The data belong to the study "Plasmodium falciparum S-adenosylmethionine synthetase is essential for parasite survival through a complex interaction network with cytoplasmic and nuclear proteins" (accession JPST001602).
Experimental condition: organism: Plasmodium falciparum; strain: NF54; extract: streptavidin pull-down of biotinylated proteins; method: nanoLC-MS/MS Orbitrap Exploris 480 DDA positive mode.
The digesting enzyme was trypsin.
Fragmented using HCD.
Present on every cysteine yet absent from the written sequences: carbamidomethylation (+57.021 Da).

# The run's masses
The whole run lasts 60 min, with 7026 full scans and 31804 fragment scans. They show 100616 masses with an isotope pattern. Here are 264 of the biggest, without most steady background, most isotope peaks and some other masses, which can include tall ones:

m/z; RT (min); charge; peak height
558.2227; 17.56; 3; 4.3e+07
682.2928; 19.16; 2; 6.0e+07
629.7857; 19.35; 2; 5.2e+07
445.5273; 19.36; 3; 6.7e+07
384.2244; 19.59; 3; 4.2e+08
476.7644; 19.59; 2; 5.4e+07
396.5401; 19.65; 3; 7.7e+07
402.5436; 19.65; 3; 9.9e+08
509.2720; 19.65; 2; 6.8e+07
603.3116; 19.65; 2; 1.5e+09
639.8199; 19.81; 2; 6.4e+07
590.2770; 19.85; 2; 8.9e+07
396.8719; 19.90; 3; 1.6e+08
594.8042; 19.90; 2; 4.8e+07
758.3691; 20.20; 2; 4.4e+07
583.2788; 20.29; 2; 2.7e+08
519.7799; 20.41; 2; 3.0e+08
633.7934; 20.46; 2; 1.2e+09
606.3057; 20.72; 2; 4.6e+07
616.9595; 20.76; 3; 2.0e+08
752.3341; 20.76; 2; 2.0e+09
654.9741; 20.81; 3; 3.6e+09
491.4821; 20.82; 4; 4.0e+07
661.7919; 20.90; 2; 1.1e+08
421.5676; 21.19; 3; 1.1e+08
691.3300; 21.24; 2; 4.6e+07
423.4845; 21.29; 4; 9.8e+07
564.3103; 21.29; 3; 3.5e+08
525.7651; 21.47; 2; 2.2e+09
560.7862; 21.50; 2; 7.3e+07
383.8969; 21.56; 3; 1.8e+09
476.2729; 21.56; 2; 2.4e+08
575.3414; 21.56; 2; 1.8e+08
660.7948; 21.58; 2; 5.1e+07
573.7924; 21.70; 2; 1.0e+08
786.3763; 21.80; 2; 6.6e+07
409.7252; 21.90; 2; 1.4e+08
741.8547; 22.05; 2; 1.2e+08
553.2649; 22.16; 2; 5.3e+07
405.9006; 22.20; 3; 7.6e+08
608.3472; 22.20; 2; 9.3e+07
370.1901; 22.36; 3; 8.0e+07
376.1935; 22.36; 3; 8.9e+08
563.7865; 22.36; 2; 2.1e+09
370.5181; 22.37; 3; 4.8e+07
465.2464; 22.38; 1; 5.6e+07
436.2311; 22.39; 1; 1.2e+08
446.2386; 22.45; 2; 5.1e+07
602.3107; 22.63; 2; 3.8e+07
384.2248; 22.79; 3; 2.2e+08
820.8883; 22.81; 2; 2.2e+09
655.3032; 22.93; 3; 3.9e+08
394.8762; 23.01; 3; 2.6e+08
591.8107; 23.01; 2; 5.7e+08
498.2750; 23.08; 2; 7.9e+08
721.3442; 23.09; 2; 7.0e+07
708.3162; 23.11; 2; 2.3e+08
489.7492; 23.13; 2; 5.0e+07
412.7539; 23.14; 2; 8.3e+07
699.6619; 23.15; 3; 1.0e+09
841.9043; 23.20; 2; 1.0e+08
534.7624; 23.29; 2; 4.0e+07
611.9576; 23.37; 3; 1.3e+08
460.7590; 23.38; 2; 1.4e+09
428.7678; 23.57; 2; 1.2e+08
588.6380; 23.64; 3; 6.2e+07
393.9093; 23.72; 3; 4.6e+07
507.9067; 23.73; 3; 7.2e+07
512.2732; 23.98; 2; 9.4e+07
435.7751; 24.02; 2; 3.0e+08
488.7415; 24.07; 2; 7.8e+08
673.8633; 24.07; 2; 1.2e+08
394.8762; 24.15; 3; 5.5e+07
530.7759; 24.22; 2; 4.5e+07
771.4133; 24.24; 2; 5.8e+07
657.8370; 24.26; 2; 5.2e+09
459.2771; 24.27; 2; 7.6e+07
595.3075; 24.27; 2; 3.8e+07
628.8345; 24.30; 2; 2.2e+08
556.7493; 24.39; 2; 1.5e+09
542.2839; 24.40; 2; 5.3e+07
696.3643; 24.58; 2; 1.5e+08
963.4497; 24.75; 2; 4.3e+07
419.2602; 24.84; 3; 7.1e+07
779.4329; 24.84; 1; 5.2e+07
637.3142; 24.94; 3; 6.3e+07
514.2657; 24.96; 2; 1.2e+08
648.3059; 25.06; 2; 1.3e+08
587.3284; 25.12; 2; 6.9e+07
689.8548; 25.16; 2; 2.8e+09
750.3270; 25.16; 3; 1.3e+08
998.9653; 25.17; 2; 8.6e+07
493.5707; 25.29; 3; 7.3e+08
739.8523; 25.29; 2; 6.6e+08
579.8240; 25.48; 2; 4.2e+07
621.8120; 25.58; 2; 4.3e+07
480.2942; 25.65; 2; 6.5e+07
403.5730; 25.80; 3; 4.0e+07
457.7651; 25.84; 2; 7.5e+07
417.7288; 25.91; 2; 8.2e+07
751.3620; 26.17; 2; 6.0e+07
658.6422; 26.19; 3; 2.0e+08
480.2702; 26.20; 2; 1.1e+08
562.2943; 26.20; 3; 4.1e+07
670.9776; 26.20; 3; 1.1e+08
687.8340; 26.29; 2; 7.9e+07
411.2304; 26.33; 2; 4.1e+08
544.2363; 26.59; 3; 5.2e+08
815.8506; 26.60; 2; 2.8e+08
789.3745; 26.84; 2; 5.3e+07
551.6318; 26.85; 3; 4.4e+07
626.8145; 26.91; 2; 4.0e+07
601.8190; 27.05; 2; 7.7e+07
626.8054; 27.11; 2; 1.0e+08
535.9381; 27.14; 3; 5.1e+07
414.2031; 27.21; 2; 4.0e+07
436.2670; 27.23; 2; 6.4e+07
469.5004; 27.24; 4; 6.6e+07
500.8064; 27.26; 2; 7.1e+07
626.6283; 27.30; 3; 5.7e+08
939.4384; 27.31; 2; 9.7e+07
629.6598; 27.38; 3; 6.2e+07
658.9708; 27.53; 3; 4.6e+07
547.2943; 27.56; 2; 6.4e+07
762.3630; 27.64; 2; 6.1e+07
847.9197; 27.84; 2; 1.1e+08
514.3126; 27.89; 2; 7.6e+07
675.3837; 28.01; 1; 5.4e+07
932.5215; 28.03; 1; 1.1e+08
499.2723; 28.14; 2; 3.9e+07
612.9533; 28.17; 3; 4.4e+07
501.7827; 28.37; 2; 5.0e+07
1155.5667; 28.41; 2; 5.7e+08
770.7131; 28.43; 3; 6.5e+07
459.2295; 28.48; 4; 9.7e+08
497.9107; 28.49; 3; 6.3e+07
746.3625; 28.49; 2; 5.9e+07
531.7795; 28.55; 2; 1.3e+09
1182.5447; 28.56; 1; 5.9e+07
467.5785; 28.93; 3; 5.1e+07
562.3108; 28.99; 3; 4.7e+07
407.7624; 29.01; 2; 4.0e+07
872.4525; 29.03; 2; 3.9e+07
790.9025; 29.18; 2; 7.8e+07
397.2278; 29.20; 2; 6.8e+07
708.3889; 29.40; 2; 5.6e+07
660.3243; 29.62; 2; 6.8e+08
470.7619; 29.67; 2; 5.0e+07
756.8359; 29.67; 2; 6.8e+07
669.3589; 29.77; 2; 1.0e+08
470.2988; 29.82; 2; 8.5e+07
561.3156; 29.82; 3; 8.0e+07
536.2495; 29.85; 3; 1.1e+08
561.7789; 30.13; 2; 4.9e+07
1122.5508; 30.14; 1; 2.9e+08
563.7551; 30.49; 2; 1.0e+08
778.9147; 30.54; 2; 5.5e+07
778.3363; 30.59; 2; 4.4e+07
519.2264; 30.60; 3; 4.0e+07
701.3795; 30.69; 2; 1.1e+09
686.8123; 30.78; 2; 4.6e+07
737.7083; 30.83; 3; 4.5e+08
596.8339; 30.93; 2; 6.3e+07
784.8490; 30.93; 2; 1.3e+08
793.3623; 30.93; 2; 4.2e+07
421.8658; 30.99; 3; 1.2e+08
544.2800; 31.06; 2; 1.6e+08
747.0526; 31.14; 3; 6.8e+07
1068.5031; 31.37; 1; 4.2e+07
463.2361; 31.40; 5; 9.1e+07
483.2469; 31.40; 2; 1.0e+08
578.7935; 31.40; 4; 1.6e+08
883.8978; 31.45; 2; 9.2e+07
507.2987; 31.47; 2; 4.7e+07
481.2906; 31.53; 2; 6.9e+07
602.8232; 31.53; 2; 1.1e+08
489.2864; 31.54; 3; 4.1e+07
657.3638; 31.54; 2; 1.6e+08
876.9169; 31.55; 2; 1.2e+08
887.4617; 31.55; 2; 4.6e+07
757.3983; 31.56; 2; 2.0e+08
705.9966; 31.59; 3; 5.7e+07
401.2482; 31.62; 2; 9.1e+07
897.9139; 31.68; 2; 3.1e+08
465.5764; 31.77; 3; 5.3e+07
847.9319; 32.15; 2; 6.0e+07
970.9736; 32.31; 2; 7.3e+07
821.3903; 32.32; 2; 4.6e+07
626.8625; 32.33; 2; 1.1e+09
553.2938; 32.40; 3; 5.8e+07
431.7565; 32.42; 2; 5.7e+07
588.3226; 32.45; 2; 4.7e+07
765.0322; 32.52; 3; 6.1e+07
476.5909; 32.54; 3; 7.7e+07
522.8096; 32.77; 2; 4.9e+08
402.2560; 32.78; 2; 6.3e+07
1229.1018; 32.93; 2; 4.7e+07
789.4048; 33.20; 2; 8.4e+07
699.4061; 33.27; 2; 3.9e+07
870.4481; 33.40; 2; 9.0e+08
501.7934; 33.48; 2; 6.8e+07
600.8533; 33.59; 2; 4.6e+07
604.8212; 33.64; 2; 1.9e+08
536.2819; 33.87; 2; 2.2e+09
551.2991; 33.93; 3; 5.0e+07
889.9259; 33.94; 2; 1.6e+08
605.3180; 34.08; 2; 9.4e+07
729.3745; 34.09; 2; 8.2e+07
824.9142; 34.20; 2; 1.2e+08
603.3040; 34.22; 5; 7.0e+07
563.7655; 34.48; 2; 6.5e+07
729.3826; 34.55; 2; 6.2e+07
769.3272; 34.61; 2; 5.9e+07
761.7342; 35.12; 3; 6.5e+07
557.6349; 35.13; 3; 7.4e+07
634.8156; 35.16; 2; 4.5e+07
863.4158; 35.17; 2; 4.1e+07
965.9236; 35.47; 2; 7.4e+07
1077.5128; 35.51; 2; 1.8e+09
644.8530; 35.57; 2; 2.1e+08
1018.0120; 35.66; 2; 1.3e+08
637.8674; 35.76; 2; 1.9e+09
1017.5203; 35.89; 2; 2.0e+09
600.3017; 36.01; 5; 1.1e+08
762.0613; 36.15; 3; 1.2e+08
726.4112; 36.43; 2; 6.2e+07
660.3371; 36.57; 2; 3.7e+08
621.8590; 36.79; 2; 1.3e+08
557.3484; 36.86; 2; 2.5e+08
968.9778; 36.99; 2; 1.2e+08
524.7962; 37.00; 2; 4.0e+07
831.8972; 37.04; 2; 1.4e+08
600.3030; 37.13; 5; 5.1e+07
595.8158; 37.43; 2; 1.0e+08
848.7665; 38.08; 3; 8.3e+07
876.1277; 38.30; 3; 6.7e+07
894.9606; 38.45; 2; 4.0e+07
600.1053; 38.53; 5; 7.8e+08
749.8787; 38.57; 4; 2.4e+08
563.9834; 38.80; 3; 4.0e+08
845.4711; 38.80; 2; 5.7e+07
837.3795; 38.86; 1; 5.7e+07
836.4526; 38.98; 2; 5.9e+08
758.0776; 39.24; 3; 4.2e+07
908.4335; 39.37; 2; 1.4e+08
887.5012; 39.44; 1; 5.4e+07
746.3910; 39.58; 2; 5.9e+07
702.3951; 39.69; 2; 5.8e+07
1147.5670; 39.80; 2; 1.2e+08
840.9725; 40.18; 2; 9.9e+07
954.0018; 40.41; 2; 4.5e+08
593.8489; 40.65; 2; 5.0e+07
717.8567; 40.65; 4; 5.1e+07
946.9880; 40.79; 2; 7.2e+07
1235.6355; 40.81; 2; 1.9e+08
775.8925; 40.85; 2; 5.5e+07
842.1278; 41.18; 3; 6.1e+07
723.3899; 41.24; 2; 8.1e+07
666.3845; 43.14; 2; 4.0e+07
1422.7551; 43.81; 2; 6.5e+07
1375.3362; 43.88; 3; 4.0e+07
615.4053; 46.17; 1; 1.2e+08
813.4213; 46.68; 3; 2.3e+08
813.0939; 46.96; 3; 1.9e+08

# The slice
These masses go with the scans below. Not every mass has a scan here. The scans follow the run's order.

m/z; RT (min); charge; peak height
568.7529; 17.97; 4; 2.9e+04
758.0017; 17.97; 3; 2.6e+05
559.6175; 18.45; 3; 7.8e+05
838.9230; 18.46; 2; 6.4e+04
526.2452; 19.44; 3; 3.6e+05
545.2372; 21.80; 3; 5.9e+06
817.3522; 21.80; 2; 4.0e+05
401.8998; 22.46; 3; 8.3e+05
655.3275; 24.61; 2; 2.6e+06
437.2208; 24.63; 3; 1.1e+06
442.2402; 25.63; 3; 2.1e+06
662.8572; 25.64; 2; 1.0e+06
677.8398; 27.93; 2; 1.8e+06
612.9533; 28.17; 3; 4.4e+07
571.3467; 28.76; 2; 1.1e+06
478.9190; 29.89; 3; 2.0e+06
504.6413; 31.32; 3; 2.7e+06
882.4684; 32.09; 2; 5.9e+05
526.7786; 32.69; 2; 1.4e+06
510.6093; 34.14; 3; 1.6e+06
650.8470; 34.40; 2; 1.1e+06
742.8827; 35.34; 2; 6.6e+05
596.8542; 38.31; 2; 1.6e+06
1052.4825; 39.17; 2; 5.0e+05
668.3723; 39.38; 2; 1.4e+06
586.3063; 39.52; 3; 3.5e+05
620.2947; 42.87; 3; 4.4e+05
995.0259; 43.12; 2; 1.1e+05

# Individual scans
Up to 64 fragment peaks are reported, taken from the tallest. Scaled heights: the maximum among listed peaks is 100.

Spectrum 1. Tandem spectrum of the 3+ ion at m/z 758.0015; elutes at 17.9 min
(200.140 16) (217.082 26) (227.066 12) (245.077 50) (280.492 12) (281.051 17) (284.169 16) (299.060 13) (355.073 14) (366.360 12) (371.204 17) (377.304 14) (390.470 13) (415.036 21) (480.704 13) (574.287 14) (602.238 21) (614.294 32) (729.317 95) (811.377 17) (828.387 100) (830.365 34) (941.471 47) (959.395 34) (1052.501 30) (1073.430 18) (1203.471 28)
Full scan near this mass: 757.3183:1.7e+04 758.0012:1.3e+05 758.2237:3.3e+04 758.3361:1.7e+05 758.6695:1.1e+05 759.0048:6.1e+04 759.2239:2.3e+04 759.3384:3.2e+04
Assignments:
* 200.140 = int. AK
* 217.082 = a2+
* 227.066 = b2-H2O+
* 245.077 = b2+
* 284.169 = y2+
* 371.204 = y3+
* 602.238 = b10++
* 614.294 = y5+
* 729.317 = y6+
* 828.387 = y7+
* 830.365 = b7+
* 941.471 = y8+
* 959.395 = b8+
* 1052.501 = y9-NH3+
* 1203.471 = b10+
ID: DEAKEEQEEDQLVDENSHK (confidence 0.99)

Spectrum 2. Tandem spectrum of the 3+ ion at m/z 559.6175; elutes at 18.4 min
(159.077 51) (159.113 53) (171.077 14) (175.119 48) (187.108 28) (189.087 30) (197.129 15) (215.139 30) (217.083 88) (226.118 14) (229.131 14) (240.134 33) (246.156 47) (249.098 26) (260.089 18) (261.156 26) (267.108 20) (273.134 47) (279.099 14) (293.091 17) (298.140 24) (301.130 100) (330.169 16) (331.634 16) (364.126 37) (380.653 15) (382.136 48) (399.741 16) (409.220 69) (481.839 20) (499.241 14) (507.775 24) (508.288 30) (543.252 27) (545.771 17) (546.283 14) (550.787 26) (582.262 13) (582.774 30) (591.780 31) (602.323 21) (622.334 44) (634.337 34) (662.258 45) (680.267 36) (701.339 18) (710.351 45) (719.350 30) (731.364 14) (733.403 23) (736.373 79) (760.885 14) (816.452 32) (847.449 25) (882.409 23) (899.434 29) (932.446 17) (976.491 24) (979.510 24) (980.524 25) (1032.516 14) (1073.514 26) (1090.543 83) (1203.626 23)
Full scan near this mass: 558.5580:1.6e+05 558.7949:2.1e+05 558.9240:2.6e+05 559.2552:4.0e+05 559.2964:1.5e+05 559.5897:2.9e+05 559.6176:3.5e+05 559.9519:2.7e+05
Assignments:
* 159.077 = b2+
* 240.134 = b3-H2O+
* 545.771 = y9++
* 602.323 = y10++
* 634.337 = y5+
* 701.339 = b7+
* 710.351 = y12++
* 733.403 = y6+
* 847.449 = y7+
* 976.491 = y8+
* 1073.514 = y9-NH3+
* 1090.543 = y9+
* 1203.626 = y10+
ID: ASVSEINENVEETKK (confidence 0.99)

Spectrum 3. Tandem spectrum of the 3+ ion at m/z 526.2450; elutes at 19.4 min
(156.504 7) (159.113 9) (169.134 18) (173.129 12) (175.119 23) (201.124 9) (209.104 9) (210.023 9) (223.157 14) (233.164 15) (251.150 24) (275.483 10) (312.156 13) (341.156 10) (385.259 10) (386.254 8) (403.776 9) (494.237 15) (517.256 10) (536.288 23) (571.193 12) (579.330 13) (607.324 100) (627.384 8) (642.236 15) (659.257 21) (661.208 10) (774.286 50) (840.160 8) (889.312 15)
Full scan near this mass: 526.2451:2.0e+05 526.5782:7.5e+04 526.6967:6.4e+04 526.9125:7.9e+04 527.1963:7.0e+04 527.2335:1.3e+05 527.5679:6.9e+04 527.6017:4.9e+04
Assignments: -
ID: no reliable match

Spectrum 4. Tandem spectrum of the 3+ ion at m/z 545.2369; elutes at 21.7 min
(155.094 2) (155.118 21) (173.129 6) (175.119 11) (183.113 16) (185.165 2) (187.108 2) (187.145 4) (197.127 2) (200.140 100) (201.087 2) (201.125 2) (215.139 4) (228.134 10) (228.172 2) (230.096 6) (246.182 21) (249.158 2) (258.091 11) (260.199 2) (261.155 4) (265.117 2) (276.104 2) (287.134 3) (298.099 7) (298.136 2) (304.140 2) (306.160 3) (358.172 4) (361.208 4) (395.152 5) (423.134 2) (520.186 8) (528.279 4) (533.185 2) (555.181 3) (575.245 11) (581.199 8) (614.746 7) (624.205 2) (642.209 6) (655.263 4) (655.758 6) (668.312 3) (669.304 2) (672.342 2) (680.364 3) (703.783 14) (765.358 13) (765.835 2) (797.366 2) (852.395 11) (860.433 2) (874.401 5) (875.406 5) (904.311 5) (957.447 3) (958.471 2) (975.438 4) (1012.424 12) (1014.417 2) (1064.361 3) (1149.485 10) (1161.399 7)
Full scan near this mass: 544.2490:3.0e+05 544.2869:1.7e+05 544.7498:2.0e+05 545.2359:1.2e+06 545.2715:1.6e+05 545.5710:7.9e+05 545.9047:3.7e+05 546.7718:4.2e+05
Assignments:
* 200.140 = a2+
* 228.134 = b2+
* 228.172 = y2-H2O+
* 230.096 = int. PC-CO
* 246.182 = y2+
* 258.091 = int. PC
* 298.099 = int. CH
* 361.208 = y3+
* 395.152 = int. PCH
* 423.134 = int. CFD
* 520.186 = int. PCFD
* 555.181 = int. PCHC
* 575.245 = y9++
* 642.209 = int. PCHCS
* 655.263 = y10++
* 655.758 = y10++ isotope
* 668.312 = y5+
* 703.783 = y11++
* 765.358 = y6+
* 852.395 = y7+
* 1012.424 = y8+
* 1149.485 = y9+
ID: NIPCHCSPCFDVK (confidence 0.99)

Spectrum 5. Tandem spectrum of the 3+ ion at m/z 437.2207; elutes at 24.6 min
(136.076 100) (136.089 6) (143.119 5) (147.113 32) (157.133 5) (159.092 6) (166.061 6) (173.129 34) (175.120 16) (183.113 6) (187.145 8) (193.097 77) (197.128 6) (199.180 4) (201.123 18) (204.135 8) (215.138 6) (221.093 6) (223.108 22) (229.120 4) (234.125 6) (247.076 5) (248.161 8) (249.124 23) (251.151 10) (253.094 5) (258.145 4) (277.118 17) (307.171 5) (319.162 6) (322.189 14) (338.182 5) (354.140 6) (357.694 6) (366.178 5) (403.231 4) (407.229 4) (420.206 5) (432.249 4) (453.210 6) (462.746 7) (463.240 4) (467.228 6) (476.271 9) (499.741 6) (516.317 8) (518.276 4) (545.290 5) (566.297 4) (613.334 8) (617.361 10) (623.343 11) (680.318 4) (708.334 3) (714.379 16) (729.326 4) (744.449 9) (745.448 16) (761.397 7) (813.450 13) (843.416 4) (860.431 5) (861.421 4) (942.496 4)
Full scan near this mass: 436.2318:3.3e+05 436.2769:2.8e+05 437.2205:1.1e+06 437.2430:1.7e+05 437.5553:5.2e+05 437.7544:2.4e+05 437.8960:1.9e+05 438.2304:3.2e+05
Assignments:
* 136.076 = Imm-Y
* 147.113 = y1+
* 173.129 = int. VT-CO
* 183.113 = int. VT-H2O
* 187.145 = int. IT-CO
* 193.097 = a2+
* 197.128 = int. IT-H2O
* 201.123 = int. VT
* 215.138 = int. IT
* 221.093 = b2+
* 229.120 = int. EV
* 248.161 = y2+
* 249.124 = int. FE-CO
* 253.094 = int. HD
* 277.118 = int. FE
* 307.171 = y5++
* 338.182 = int. VTH
* 354.140 = int. THD
* 357.694 = y6++
* 366.178 = int. HDI
* 407.229 = y7++
* 453.210 = int. VTHD
* 462.746 = y8-H2O++
* 463.240 = y8-NH3++
* 467.228 = int. EVTH
* 476.271 = y4+
* 545.290 = y9++
* 613.334 = y5+
* 714.379 = y6+
* 813.450 = y7+
* 942.496 = y8+
ID: GYFEVTHDITK (confidence 0.99)

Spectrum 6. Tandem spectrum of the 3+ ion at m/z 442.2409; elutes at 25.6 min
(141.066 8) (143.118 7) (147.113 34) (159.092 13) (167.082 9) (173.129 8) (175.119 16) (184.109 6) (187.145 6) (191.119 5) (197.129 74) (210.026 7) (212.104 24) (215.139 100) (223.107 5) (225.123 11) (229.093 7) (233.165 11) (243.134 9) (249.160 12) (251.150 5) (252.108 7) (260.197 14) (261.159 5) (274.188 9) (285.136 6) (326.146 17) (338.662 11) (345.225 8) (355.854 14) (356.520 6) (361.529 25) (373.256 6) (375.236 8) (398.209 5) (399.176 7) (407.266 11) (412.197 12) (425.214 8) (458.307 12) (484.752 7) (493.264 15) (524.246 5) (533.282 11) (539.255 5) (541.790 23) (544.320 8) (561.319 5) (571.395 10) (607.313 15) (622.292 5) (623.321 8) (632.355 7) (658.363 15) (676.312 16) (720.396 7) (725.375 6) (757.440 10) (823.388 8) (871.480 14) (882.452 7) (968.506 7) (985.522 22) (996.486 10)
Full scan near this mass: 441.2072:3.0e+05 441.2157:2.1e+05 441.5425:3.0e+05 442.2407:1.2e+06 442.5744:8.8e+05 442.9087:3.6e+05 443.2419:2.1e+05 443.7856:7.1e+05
Assignments:
* 147.113 = y1+
* 215.139 = a2+
* 225.123 = b2-H2O+
* 243.134 = b2+
* 260.197 = y2+
* 326.146 = int. PNN
* 361.529 = y9+++
* 399.176 = int. NHF
* 407.266 = y3+
* 425.214 = int. PNNV
* 484.752 = y8-NH3++
* 493.264 = y8++
* 524.246 = b9-H2O++
* 533.282 = y9-NH3++
* 539.255 = int. PNNVN
* 541.790 = y9++
* 544.320 = y4+
* 658.363 = y5+
* 676.312 = int. PNNVNH
* 757.440 = y6+
* 871.480 = y7+
* 968.506 = y8-NH3+
* 985.522 = y8+
ID: ELPNNVNHFLK (confidence 0.99)

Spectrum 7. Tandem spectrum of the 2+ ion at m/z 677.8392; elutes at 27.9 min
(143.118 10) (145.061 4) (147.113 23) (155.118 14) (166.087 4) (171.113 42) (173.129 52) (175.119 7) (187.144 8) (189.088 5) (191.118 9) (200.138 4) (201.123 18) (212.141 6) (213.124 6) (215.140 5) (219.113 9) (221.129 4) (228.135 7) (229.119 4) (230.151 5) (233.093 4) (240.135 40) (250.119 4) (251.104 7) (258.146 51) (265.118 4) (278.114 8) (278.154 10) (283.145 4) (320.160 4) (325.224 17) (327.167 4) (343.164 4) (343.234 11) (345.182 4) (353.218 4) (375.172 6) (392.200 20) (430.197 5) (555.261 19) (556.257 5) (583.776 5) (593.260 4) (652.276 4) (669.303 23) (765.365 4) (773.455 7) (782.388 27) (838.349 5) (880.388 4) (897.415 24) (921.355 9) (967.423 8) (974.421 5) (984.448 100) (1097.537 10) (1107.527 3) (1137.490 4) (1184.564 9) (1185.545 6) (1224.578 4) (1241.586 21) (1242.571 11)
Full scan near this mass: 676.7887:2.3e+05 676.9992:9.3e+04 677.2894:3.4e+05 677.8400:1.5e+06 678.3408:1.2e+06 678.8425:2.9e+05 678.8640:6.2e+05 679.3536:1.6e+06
Assignments:
* 143.118 = a2+
* 145.061 = int. GS
* 147.113 = y1+
* 171.113 = b2+
* 173.129 = int. SI-CO
* 200.138 = int. LN-CO
* 201.123 = int. SI
* 228.135 = int. LN
* 229.119 = int. DL
* 230.151 = a3+
* 240.135 = b3-H2O+
* 250.119 = int. NY-CO
* 258.146 = b3+
* 278.114 = int. NY
* 278.154 = y2+
* 343.164 = int. DLN
* 353.218 = b4-H2O+
* 375.172 = y3-NH3+
* 392.200 = y3+
* 430.197 = int. SDLN
* 555.261 = y4+
* 583.776 = y10-H2O++
* 652.276 = y5-NH3+
* 669.303 = y5+
* 765.365 = y6-NH3+
* 782.388 = y6+
* 880.388 = y7-NH3+
* 897.415 = y7+
* 967.423 = y8-NH3+
* 984.448 = y8+
* 1097.537 = y9+
* 1184.564 = y10+
* 1241.586 = y11+
ID: LGSISDLNYNMK (confidence 0.99)

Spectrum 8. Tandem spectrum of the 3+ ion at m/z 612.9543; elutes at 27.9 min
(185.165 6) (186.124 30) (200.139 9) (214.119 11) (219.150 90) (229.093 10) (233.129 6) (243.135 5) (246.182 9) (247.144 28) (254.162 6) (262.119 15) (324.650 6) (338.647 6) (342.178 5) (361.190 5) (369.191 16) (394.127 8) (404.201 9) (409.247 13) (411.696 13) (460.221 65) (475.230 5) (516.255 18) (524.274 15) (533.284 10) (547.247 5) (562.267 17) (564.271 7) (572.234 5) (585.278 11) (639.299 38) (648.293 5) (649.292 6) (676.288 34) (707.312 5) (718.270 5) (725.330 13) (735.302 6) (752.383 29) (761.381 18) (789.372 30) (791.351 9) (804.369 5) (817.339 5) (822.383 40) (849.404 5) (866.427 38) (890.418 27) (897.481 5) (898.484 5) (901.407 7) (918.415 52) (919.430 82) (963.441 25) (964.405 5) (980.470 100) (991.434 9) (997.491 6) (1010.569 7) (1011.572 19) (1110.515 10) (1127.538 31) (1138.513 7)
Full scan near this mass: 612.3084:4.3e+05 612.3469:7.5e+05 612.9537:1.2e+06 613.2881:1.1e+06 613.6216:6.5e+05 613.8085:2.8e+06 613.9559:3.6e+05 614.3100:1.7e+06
Assignments: -
ID: no peptide assigned

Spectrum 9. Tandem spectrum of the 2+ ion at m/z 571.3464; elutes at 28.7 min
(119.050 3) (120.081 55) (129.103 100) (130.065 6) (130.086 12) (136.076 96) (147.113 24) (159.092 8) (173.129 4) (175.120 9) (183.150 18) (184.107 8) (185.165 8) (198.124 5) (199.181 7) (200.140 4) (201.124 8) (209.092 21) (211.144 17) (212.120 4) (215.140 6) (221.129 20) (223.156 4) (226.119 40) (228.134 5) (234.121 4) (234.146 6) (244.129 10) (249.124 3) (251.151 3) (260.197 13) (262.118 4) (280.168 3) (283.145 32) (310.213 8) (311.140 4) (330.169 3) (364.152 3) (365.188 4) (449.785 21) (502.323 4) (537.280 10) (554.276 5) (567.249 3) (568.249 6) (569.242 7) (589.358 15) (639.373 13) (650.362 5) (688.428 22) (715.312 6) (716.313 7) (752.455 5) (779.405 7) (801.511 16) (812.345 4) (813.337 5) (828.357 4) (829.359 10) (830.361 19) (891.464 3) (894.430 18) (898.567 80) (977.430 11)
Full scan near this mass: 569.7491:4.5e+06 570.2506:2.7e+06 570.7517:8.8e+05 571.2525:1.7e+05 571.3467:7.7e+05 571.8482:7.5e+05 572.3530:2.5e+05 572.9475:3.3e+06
Assignments:
* 129.103 = y1-H2O+
* 130.086 = y1-NH3+
* 147.113 = y1+
* 226.119 = b2-H2O+
* 244.129 = b2+
* 260.197 = y2+
* 310.213 = int. PLV
* 330.169 = int. SLE
* 449.785 = y8++
* 502.323 = y4+
* 589.358 = y5+
* 639.373 = int. PLVSLE
* 688.428 = y6+
* 801.511 = y7+
* 898.567 = y8+
ID: DKPLVSLELK (confidence 0.99)
Apparently also in the isolation window: TFDEIASGFR (2+, m/z 571.78): y1+ 175.120, b2+ 249.124, b3+ 364.152, y5+ 537.280, y6+ 650.362, y7+ 779.405, y8+ 894.430

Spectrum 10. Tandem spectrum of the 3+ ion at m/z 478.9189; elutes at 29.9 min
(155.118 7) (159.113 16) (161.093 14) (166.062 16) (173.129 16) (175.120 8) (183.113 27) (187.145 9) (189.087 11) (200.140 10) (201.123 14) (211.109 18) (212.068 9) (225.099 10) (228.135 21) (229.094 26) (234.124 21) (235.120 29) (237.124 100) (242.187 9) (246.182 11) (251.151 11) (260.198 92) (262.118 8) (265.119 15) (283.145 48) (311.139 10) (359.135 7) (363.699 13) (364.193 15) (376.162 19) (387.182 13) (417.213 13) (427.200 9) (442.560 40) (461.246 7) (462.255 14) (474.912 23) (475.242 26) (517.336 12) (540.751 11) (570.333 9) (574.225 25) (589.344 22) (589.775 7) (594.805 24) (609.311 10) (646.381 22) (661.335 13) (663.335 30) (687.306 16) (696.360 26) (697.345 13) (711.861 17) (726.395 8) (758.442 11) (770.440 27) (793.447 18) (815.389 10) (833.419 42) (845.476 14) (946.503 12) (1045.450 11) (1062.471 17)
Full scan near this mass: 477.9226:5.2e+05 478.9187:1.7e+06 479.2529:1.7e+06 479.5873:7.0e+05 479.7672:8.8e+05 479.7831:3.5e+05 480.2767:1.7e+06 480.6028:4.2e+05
Assignments:
* 200.140 = a2+
* 211.109 = b2-NH3+
* 228.135 = b2+
* 242.187 = y2-H2O+
* 260.198 = y2+
* 376.162 = int. NNF
* 417.213 = y7++
* 462.255 = y4+
* 661.335 = y11++
* 696.360 = y6+
* 833.419 = y7+
* 946.503 = y8+
ID: LNNFIHSFSDIK (confidence 0.99)

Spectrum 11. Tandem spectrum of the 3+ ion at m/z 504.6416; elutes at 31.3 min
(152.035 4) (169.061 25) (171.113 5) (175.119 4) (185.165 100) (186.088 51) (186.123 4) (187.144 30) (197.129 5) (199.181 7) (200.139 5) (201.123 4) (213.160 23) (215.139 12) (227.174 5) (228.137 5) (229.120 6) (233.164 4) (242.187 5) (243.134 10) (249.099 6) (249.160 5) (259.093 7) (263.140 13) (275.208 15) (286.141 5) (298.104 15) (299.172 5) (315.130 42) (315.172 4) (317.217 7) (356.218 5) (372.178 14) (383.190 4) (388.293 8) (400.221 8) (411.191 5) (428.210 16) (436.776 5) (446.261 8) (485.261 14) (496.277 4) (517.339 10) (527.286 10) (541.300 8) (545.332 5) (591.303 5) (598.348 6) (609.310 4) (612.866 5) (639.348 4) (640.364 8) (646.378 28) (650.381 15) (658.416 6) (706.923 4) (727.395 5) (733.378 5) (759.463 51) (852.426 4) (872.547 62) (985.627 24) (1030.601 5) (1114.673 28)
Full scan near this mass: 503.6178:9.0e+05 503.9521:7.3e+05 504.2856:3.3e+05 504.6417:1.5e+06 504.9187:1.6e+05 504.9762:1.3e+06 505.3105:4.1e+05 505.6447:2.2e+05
Assignments:
* 171.113 = int. IG
* 185.165 = a2+
* 186.088 = int. GQ
* 199.181 = int. II-CO
* 213.160 = b2+
* 227.174 = int. II
* 242.187 = a3+
* 243.134 = int. EI
* 259.093 = int. EE
* 275.208 = y2+
* 299.172 = int. IGQ
* 315.130 = int. GQE
* 356.218 = int. EII
* 372.178 = int. IEE
* 388.293 = y3+
* 436.776 = y7++
* 485.261 = int. IIEE
* 517.339 = y4+
* 527.286 = b5+
* 612.866 = y10-H2O++
* 640.364 = b6+
* 646.378 = y5+
* 650.381 = y11++
* 706.923 = y12++
* 759.463 = y6+
* 872.547 = y7+
* 985.627 = y8+
* 1114.673 = y9+
ID: VIGQEIIIEEIKK (confidence 0.99)
Apparently also in the isolation window: TLQHELEIVEGIK (3+, m/z 503.62): b2+ 215.139, y3+ 317.217, y4+ 446.261, y5+ 545.332, y6+ 658.416

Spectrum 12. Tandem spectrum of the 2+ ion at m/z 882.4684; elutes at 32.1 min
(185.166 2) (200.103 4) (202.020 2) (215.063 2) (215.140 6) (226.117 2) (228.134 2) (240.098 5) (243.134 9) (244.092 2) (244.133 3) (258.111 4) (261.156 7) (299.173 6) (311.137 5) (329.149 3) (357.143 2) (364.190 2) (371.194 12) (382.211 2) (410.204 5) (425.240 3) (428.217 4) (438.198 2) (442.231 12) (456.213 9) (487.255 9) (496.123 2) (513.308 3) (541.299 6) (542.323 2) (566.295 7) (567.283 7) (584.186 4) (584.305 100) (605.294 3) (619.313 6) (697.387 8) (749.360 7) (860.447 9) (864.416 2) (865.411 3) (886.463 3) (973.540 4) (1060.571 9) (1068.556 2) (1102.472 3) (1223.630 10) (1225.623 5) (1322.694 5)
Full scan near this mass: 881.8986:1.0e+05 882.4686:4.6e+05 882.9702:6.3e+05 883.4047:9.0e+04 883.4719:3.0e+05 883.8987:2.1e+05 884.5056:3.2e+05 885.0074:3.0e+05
Assignments:
* 200.103 = int. QA
* 215.140 = a2+
* 240.098 = int. EQ-H2O
* 243.134 = b2+
* 244.092 = int. EN
* 244.133 = y2-NH3+
* 258.111 = int. EQ
* 261.156 = y2+
* 299.173 = int. QAV
* 311.137 = int. EQA-H2O
* 329.149 = int. EQA
* 364.190 = int. YSI
* 371.194 = b3+
* 428.217 = int. EQAV
* 438.198 = int. PPEN
* 442.231 = b4+
* 487.255 = y4+
* 513.308 = a5+
* 541.299 = b5+
* 566.295 = y5-H2O+
* 567.283 = y5-NH3+
* 584.305 = y5+
* 697.387 = y6+
* 860.447 = y7+
* 886.463 = b8-H2O+
* 973.540 = y8+
* 1060.571 = y9+
* 1223.630 = y10+
* 1322.694 = y11+
ID: IEQAVYSIYLPPENK (confidence 0.99)

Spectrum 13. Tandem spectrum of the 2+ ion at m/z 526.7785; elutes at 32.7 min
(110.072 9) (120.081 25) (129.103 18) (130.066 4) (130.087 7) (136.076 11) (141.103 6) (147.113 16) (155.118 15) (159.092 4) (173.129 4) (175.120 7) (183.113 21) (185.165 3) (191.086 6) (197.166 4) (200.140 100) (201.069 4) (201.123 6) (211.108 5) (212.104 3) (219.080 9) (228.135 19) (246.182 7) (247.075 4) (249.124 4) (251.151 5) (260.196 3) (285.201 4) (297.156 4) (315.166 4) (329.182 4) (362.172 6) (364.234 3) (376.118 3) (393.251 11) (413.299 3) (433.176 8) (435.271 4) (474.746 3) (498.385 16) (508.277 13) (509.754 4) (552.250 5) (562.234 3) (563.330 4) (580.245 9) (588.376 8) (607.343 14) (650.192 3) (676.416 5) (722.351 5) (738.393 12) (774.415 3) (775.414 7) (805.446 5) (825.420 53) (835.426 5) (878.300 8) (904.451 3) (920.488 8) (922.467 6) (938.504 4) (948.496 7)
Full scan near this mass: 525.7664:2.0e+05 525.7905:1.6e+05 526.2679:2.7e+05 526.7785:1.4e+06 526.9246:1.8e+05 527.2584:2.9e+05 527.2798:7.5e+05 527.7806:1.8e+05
Assignments:
* 120.081 = Imm-F
* 129.103 = y1-H2O+
* 130.087 = y1-NH3+
* 147.113 = y1+
* 173.129 = int. LS-CO
* 183.113 = int. LS-H2O
* 191.086 = int. SM-CO
* 200.140 = a2+
* 201.069 = int. SM-H2O
* 201.123 = int. LS
* 211.108 = b2-NH3+
* 219.080 = int. SM
* 228.135 = b2+
* 246.182 = y2+
* 297.156 = b3-H2O+
* 315.166 = b3+
* 362.172 = int. VDF
* 393.251 = y3+
* 433.176 = int. SMVD
* 508.277 = y4+
* 607.343 = y5+
* 738.393 = y6+
* 825.420 = y7+
* 920.488 = y8-H2O+
* 938.504 = y8+
ID: NLSMVDFVK (confidence 0.99)

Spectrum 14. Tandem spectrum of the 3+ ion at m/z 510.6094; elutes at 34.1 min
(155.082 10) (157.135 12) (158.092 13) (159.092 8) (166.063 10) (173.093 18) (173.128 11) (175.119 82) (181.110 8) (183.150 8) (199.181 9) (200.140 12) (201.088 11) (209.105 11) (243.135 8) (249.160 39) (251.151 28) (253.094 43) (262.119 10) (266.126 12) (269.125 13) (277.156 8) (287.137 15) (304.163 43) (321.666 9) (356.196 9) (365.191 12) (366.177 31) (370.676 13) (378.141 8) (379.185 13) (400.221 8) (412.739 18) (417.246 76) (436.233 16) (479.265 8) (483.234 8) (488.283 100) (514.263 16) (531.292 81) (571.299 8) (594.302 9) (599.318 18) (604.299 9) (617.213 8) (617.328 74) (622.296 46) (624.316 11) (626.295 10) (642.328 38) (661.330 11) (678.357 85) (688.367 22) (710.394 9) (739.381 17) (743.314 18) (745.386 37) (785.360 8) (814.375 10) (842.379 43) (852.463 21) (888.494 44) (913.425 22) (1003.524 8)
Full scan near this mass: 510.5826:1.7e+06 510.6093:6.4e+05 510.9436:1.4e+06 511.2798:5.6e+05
Assignments:
* 158.092 = y1-NH3+
* 175.119 = y1+
* 243.135 = int. LE
* 249.160 = a2+
* 251.151 = int. IH
* 253.094 = int. HD
* 262.119 = int. FN
* 277.156 = b2+
* 287.137 = y2-NH3+
* 304.163 = y2+
* 321.666 = b5++
* 366.177 = int. IHD
* 400.221 = y3-NH3+
* 417.246 = y3+
* 436.233 = y7-NH3++
* 479.265 = int. IIHD
* 514.263 = y4-NH3+
* 531.292 = y4+
* 624.316 = b5-H2O+
* 642.328 = b5+
* 661.330 = y5-NH3+
* 678.357 = y5+
* 739.381 = b6+
* 852.463 = b7+
* 888.494 = y7+
* 1003.524 = y8+
ID: YIIHDPLFNLER (confidence 0.99)

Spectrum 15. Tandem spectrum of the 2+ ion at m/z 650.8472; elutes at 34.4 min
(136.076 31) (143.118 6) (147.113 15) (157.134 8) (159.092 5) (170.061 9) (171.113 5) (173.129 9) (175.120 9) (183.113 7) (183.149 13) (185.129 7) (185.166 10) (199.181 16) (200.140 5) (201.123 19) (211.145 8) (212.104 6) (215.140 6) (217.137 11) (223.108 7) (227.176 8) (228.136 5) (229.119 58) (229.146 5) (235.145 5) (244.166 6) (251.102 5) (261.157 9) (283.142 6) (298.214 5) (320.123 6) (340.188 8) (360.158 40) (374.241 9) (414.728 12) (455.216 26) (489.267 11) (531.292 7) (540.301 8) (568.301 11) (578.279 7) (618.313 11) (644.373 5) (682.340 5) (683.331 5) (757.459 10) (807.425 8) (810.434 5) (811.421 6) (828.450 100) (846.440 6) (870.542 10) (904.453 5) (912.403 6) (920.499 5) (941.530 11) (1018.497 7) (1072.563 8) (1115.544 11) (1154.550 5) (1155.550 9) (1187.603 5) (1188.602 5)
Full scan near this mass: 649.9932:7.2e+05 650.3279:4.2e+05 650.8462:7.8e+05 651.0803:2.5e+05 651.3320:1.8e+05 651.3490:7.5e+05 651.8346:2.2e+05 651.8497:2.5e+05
Assignments:
* 147.113 = y1+
* 183.149 = int. LP-CO
* 200.140 = int. IN-CO
* 201.123 = a2+
* 211.145 = int. LP
* 228.136 = int. IN
* 229.119 = b2+
* 261.157 = y2+
* 340.188 = int. PIE
* 360.158 = b3+
* 374.241 = y3+
* 414.728 = y7++
* 455.216 = int. PIED
* 489.267 = y4+
* 568.301 = int. PIEDI
* 618.313 = y5+
* 682.340 = int. PIEDIN
* 810.434 = y7-H2O+
* 811.421 = y7-NH3+
* 828.450 = y7+
* 941.530 = y8+
* 1072.563 = y9+
* 1187.603 = y10+
* 1188.602 = y10+ isotope
ID: IDMLPIEDINK (confidence 0.99)

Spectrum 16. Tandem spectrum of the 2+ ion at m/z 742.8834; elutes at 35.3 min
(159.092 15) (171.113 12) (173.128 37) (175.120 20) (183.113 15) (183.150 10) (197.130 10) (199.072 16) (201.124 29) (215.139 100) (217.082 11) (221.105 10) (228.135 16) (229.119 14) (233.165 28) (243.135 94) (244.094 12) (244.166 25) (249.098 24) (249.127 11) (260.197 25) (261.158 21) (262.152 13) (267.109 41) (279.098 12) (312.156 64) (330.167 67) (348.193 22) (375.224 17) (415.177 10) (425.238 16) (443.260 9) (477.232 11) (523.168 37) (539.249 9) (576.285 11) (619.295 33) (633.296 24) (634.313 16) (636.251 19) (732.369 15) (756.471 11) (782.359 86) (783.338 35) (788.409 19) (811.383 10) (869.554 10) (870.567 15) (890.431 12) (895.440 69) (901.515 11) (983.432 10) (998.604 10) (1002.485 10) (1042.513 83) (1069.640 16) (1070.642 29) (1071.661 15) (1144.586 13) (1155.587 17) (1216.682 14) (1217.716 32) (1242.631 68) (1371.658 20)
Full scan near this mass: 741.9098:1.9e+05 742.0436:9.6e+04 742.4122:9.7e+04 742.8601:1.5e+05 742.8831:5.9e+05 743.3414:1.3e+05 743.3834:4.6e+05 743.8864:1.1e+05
Assignments:
* 173.128 = int. SL-CO
* 183.113 = int. SL-H2O
* 199.072 = int. ES-H2O
* 201.124 = int. SL
* 215.139 = a2+
* 217.082 = int. ES
* 229.119 = int. DI
* 233.165 = int. LF-CO
* 243.135 = b2+
* 260.197 = y2+
* 261.158 = int. LF
* 279.098 = int. YD
* 312.156 = b3-H2O+
* 330.167 = b3+
* 348.193 = int. SLF
* 375.224 = y3+
* 425.238 = b4-H2O+
* 477.232 = int. ESLF
* 523.168 = int. YDED
* 539.249 = int. FIYD
* 619.295 = y5+
* 782.359 = y6+
* 895.440 = y7+
* 1042.513 = y8+
* 1155.587 = y9+
* 1242.631 = y10+
* 1371.658 = y11+
ID: IESLFIYDEDIK (confidence 0.99)

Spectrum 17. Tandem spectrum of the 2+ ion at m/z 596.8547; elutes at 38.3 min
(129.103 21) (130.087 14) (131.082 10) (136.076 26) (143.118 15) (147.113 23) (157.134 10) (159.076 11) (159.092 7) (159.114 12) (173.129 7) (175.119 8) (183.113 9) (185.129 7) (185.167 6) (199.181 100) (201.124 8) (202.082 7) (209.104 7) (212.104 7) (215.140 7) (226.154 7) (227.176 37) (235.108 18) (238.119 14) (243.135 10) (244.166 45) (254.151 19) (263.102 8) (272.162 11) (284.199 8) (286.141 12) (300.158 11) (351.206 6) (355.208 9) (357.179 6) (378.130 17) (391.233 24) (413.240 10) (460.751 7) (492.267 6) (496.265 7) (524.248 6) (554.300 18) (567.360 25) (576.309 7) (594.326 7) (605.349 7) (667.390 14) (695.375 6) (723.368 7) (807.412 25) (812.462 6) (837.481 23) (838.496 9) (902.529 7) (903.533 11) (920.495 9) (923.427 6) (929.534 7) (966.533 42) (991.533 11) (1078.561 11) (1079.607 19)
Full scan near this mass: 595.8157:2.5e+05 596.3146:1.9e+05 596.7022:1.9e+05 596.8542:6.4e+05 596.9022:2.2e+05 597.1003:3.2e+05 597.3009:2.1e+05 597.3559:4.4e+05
Assignments:
* 129.103 = y1-H2O+
* 130.087 = y1-NH3+
* 136.076 = Imm-Y
* 147.113 = y1+
* 199.181 = a2+
* 215.140 = int. LE-CO
* 226.154 = y2-H2O+
* 227.176 = b2+
* 243.135 = int. LE
* 244.166 = y2+
* 284.199 = int. GII
* 300.158 = int. LEG
* 391.233 = y3+
* 413.240 = b4+
* 554.300 = y4+
* 667.390 = y5+
* 837.481 = y7+
* 966.533 = y8+
* 1079.607 = y9+
ID: ILEGIIYFPK (confidence 0.99)

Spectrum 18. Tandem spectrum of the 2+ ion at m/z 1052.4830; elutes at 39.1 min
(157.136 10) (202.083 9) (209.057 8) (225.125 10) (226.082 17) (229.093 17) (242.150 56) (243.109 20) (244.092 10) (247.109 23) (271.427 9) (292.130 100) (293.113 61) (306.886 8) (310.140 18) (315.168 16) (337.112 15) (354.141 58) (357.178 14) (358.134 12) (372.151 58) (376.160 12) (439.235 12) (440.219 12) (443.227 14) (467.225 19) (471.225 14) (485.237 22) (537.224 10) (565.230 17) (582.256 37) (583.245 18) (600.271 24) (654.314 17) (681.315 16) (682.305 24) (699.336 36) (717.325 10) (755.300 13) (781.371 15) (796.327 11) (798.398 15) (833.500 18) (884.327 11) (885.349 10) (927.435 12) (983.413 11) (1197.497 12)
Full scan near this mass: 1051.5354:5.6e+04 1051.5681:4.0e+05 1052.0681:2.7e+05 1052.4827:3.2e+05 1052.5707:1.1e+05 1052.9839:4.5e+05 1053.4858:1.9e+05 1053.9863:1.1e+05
Assignments:
* 226.082 = b2-H2O+
* 229.093 = int. NN
* 242.150 = int. QI
* 243.109 = int. NQ
* 244.092 = b2+
* 292.130 = y2-H2O+
* 293.113 = y2-NH3+
* 310.140 = y2+
* 354.141 = b3-H2O+
* 357.178 = int. QID
* 358.134 = int. ENN
* 372.151 = b3+
* 376.160 = int. NNF
* 467.225 = b4-H2O+
* 485.237 = b4+
* 582.256 = b5-H2O+
* 583.245 = b5-NH3+
* 600.271 = b5+
* 681.315 = b6-H2O+
* 682.305 = b6-NH3+
* 699.336 = b6+
* 781.371 = b7-NH3+
* 798.398 = b7+
* 927.435 = b8+
ID: ENQIDVVESYENNFLQY (confidence 0.99)

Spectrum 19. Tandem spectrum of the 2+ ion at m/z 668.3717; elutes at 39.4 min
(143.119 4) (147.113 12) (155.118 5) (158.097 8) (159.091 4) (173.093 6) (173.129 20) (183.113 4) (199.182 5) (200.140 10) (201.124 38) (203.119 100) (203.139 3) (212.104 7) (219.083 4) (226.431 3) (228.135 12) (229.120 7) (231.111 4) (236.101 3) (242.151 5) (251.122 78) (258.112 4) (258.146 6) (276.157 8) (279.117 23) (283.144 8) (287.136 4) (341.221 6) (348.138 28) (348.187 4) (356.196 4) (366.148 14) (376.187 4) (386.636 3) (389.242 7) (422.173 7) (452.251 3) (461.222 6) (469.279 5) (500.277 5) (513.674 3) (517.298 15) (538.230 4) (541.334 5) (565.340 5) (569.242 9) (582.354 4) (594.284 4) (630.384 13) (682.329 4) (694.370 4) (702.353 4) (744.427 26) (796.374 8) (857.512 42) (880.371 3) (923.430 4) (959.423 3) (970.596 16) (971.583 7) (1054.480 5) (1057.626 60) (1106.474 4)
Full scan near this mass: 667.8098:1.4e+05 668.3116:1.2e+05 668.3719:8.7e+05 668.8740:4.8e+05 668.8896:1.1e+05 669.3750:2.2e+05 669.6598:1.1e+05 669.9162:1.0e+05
Assignments:
* 147.113 = y1+
* 173.129 = int. SI-CO
* 183.113 = int. SI-H2O
* 200.140 = int. LN-CO
* 201.124 = int. SI
* 219.083 = int. MS
* 228.135 = int. LN
* 242.151 = int. LQ
* 251.122 = a2+
* 258.146 = y2-H2O+
* 276.157 = y2+
* 279.117 = b2+
* 341.221 = int. ILN
* 348.138 = b3-H2O+
* 356.196 = int. NLQ
* 366.148 = b3+
* 389.242 = y3+
* 461.222 = b4-H2O+
* 469.279 = int. LNLQ
* 500.277 = y4-NH3+
* 517.298 = y4+
* 630.384 = y5+
* 744.427 = y6+
* 857.512 = y7+
* 970.596 = y8+
* 1057.626 = y9+
ID: FMSILNLQLEK (confidence 0.99)

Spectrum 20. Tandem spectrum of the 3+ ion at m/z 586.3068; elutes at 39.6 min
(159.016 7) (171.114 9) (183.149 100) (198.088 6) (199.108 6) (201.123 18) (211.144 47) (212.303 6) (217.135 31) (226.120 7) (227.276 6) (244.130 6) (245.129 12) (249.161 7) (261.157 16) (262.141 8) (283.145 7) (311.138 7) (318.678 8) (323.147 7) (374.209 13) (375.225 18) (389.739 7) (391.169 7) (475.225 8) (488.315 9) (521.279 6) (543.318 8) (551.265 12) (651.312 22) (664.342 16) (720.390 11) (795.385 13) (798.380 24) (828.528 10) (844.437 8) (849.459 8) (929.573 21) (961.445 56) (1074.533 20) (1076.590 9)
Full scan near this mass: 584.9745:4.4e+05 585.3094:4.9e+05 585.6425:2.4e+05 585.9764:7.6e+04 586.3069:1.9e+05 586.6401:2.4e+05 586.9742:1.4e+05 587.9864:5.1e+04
Assignments:
* 201.123 = a2+
* 244.130 = y2-H2O+
* 262.141 = y2+
* 375.225 = y3+
* 488.315 = y4+
* 551.265 = b5+
* 664.342 = b6+
* 720.390 = y6+
* 795.385 = b7+
ID: DIGHQIMLETMILDK (confidence 0.99)

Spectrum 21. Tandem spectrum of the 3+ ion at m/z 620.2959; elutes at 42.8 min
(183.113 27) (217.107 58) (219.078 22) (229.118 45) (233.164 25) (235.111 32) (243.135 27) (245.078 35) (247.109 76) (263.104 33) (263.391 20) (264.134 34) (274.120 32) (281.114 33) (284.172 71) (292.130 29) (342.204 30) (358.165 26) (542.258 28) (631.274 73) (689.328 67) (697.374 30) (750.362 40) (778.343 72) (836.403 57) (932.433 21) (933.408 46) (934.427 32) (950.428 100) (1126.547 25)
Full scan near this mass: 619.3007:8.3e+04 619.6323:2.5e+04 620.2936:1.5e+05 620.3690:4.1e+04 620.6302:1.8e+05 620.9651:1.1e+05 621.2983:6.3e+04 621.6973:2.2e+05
Assignments:
* 243.135 = int. IE
* 245.078 = int. ED
* 263.104 = int. DF
* 264.134 = a2+
* 274.120 = b2-H2O+
* 284.172 = y2+
* 292.130 = b2+
* 358.165 = int. IED
* 542.258 = y4+
* 631.274 = b5-H2O+
* 689.328 = y5+
* 778.343 = b6-H2O+
* 836.403 = y6+
* 932.433 = y7-H2O+
* 933.408 = y7-NH3+
ID: QYIEDFINFFEEHK (confidence 0.90)

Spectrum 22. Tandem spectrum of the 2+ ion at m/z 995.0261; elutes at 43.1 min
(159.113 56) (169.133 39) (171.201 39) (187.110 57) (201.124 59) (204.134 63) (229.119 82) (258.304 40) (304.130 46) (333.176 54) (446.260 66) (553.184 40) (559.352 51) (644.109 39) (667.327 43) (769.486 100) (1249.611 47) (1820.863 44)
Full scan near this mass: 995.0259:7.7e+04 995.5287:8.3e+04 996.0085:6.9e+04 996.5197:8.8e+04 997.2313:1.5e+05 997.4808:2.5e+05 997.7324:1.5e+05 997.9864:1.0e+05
Assignments:
* 159.113 = a2+
* 187.110 = b2+
* 204.134 = y2+
* 333.176 = y3+
* 446.260 = y4+
* 559.352 = y5+
* 769.486 = y7+
ID: SVLNECLEQFPLILEGK (confidence 0.90)

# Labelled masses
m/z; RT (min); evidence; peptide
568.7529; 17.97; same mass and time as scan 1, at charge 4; DEAKEEQEEDQLVDENSHK
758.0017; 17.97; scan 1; DEAKEEQEEDQLVDENSHK
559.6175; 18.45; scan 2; ASVSEINENVEETKK
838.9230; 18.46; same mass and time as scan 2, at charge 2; ASVSEINENVEETKK
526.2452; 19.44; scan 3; no label
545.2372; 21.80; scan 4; NIPCHCSPCFDVK
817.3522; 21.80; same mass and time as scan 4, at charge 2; NIPCHCSPCFDVK
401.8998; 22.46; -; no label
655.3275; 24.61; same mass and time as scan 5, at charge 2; GYFEVTHDITK
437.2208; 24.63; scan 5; GYFEVTHDITK
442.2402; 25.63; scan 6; ELPNNVNHFLK
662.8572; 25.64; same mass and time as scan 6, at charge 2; ELPNNVNHFLK
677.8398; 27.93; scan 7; LGSISDLNYNMK
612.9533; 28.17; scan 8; no label
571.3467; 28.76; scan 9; DKPLVSLELK
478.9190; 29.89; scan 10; LNNFIHSFSDIK
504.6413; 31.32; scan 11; VIGQEIIIEEIKK
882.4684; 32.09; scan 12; IEQAVYSIYLPPENK
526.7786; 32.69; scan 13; NLSMVDFVK
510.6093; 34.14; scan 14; YIIHDPLFNLER
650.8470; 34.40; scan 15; IDMLPIEDINK
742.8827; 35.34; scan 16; IESLFIYDEDIK
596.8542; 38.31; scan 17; ILEGIIYFPK
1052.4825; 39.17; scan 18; ENQIDVVESYENNFLQY
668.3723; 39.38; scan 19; FMSILNLQLEK
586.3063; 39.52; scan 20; DIGHQIMLETMILDK
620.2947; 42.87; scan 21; QYIEDFINFFEEHK
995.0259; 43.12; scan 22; SVLNECLEQFPLILEGK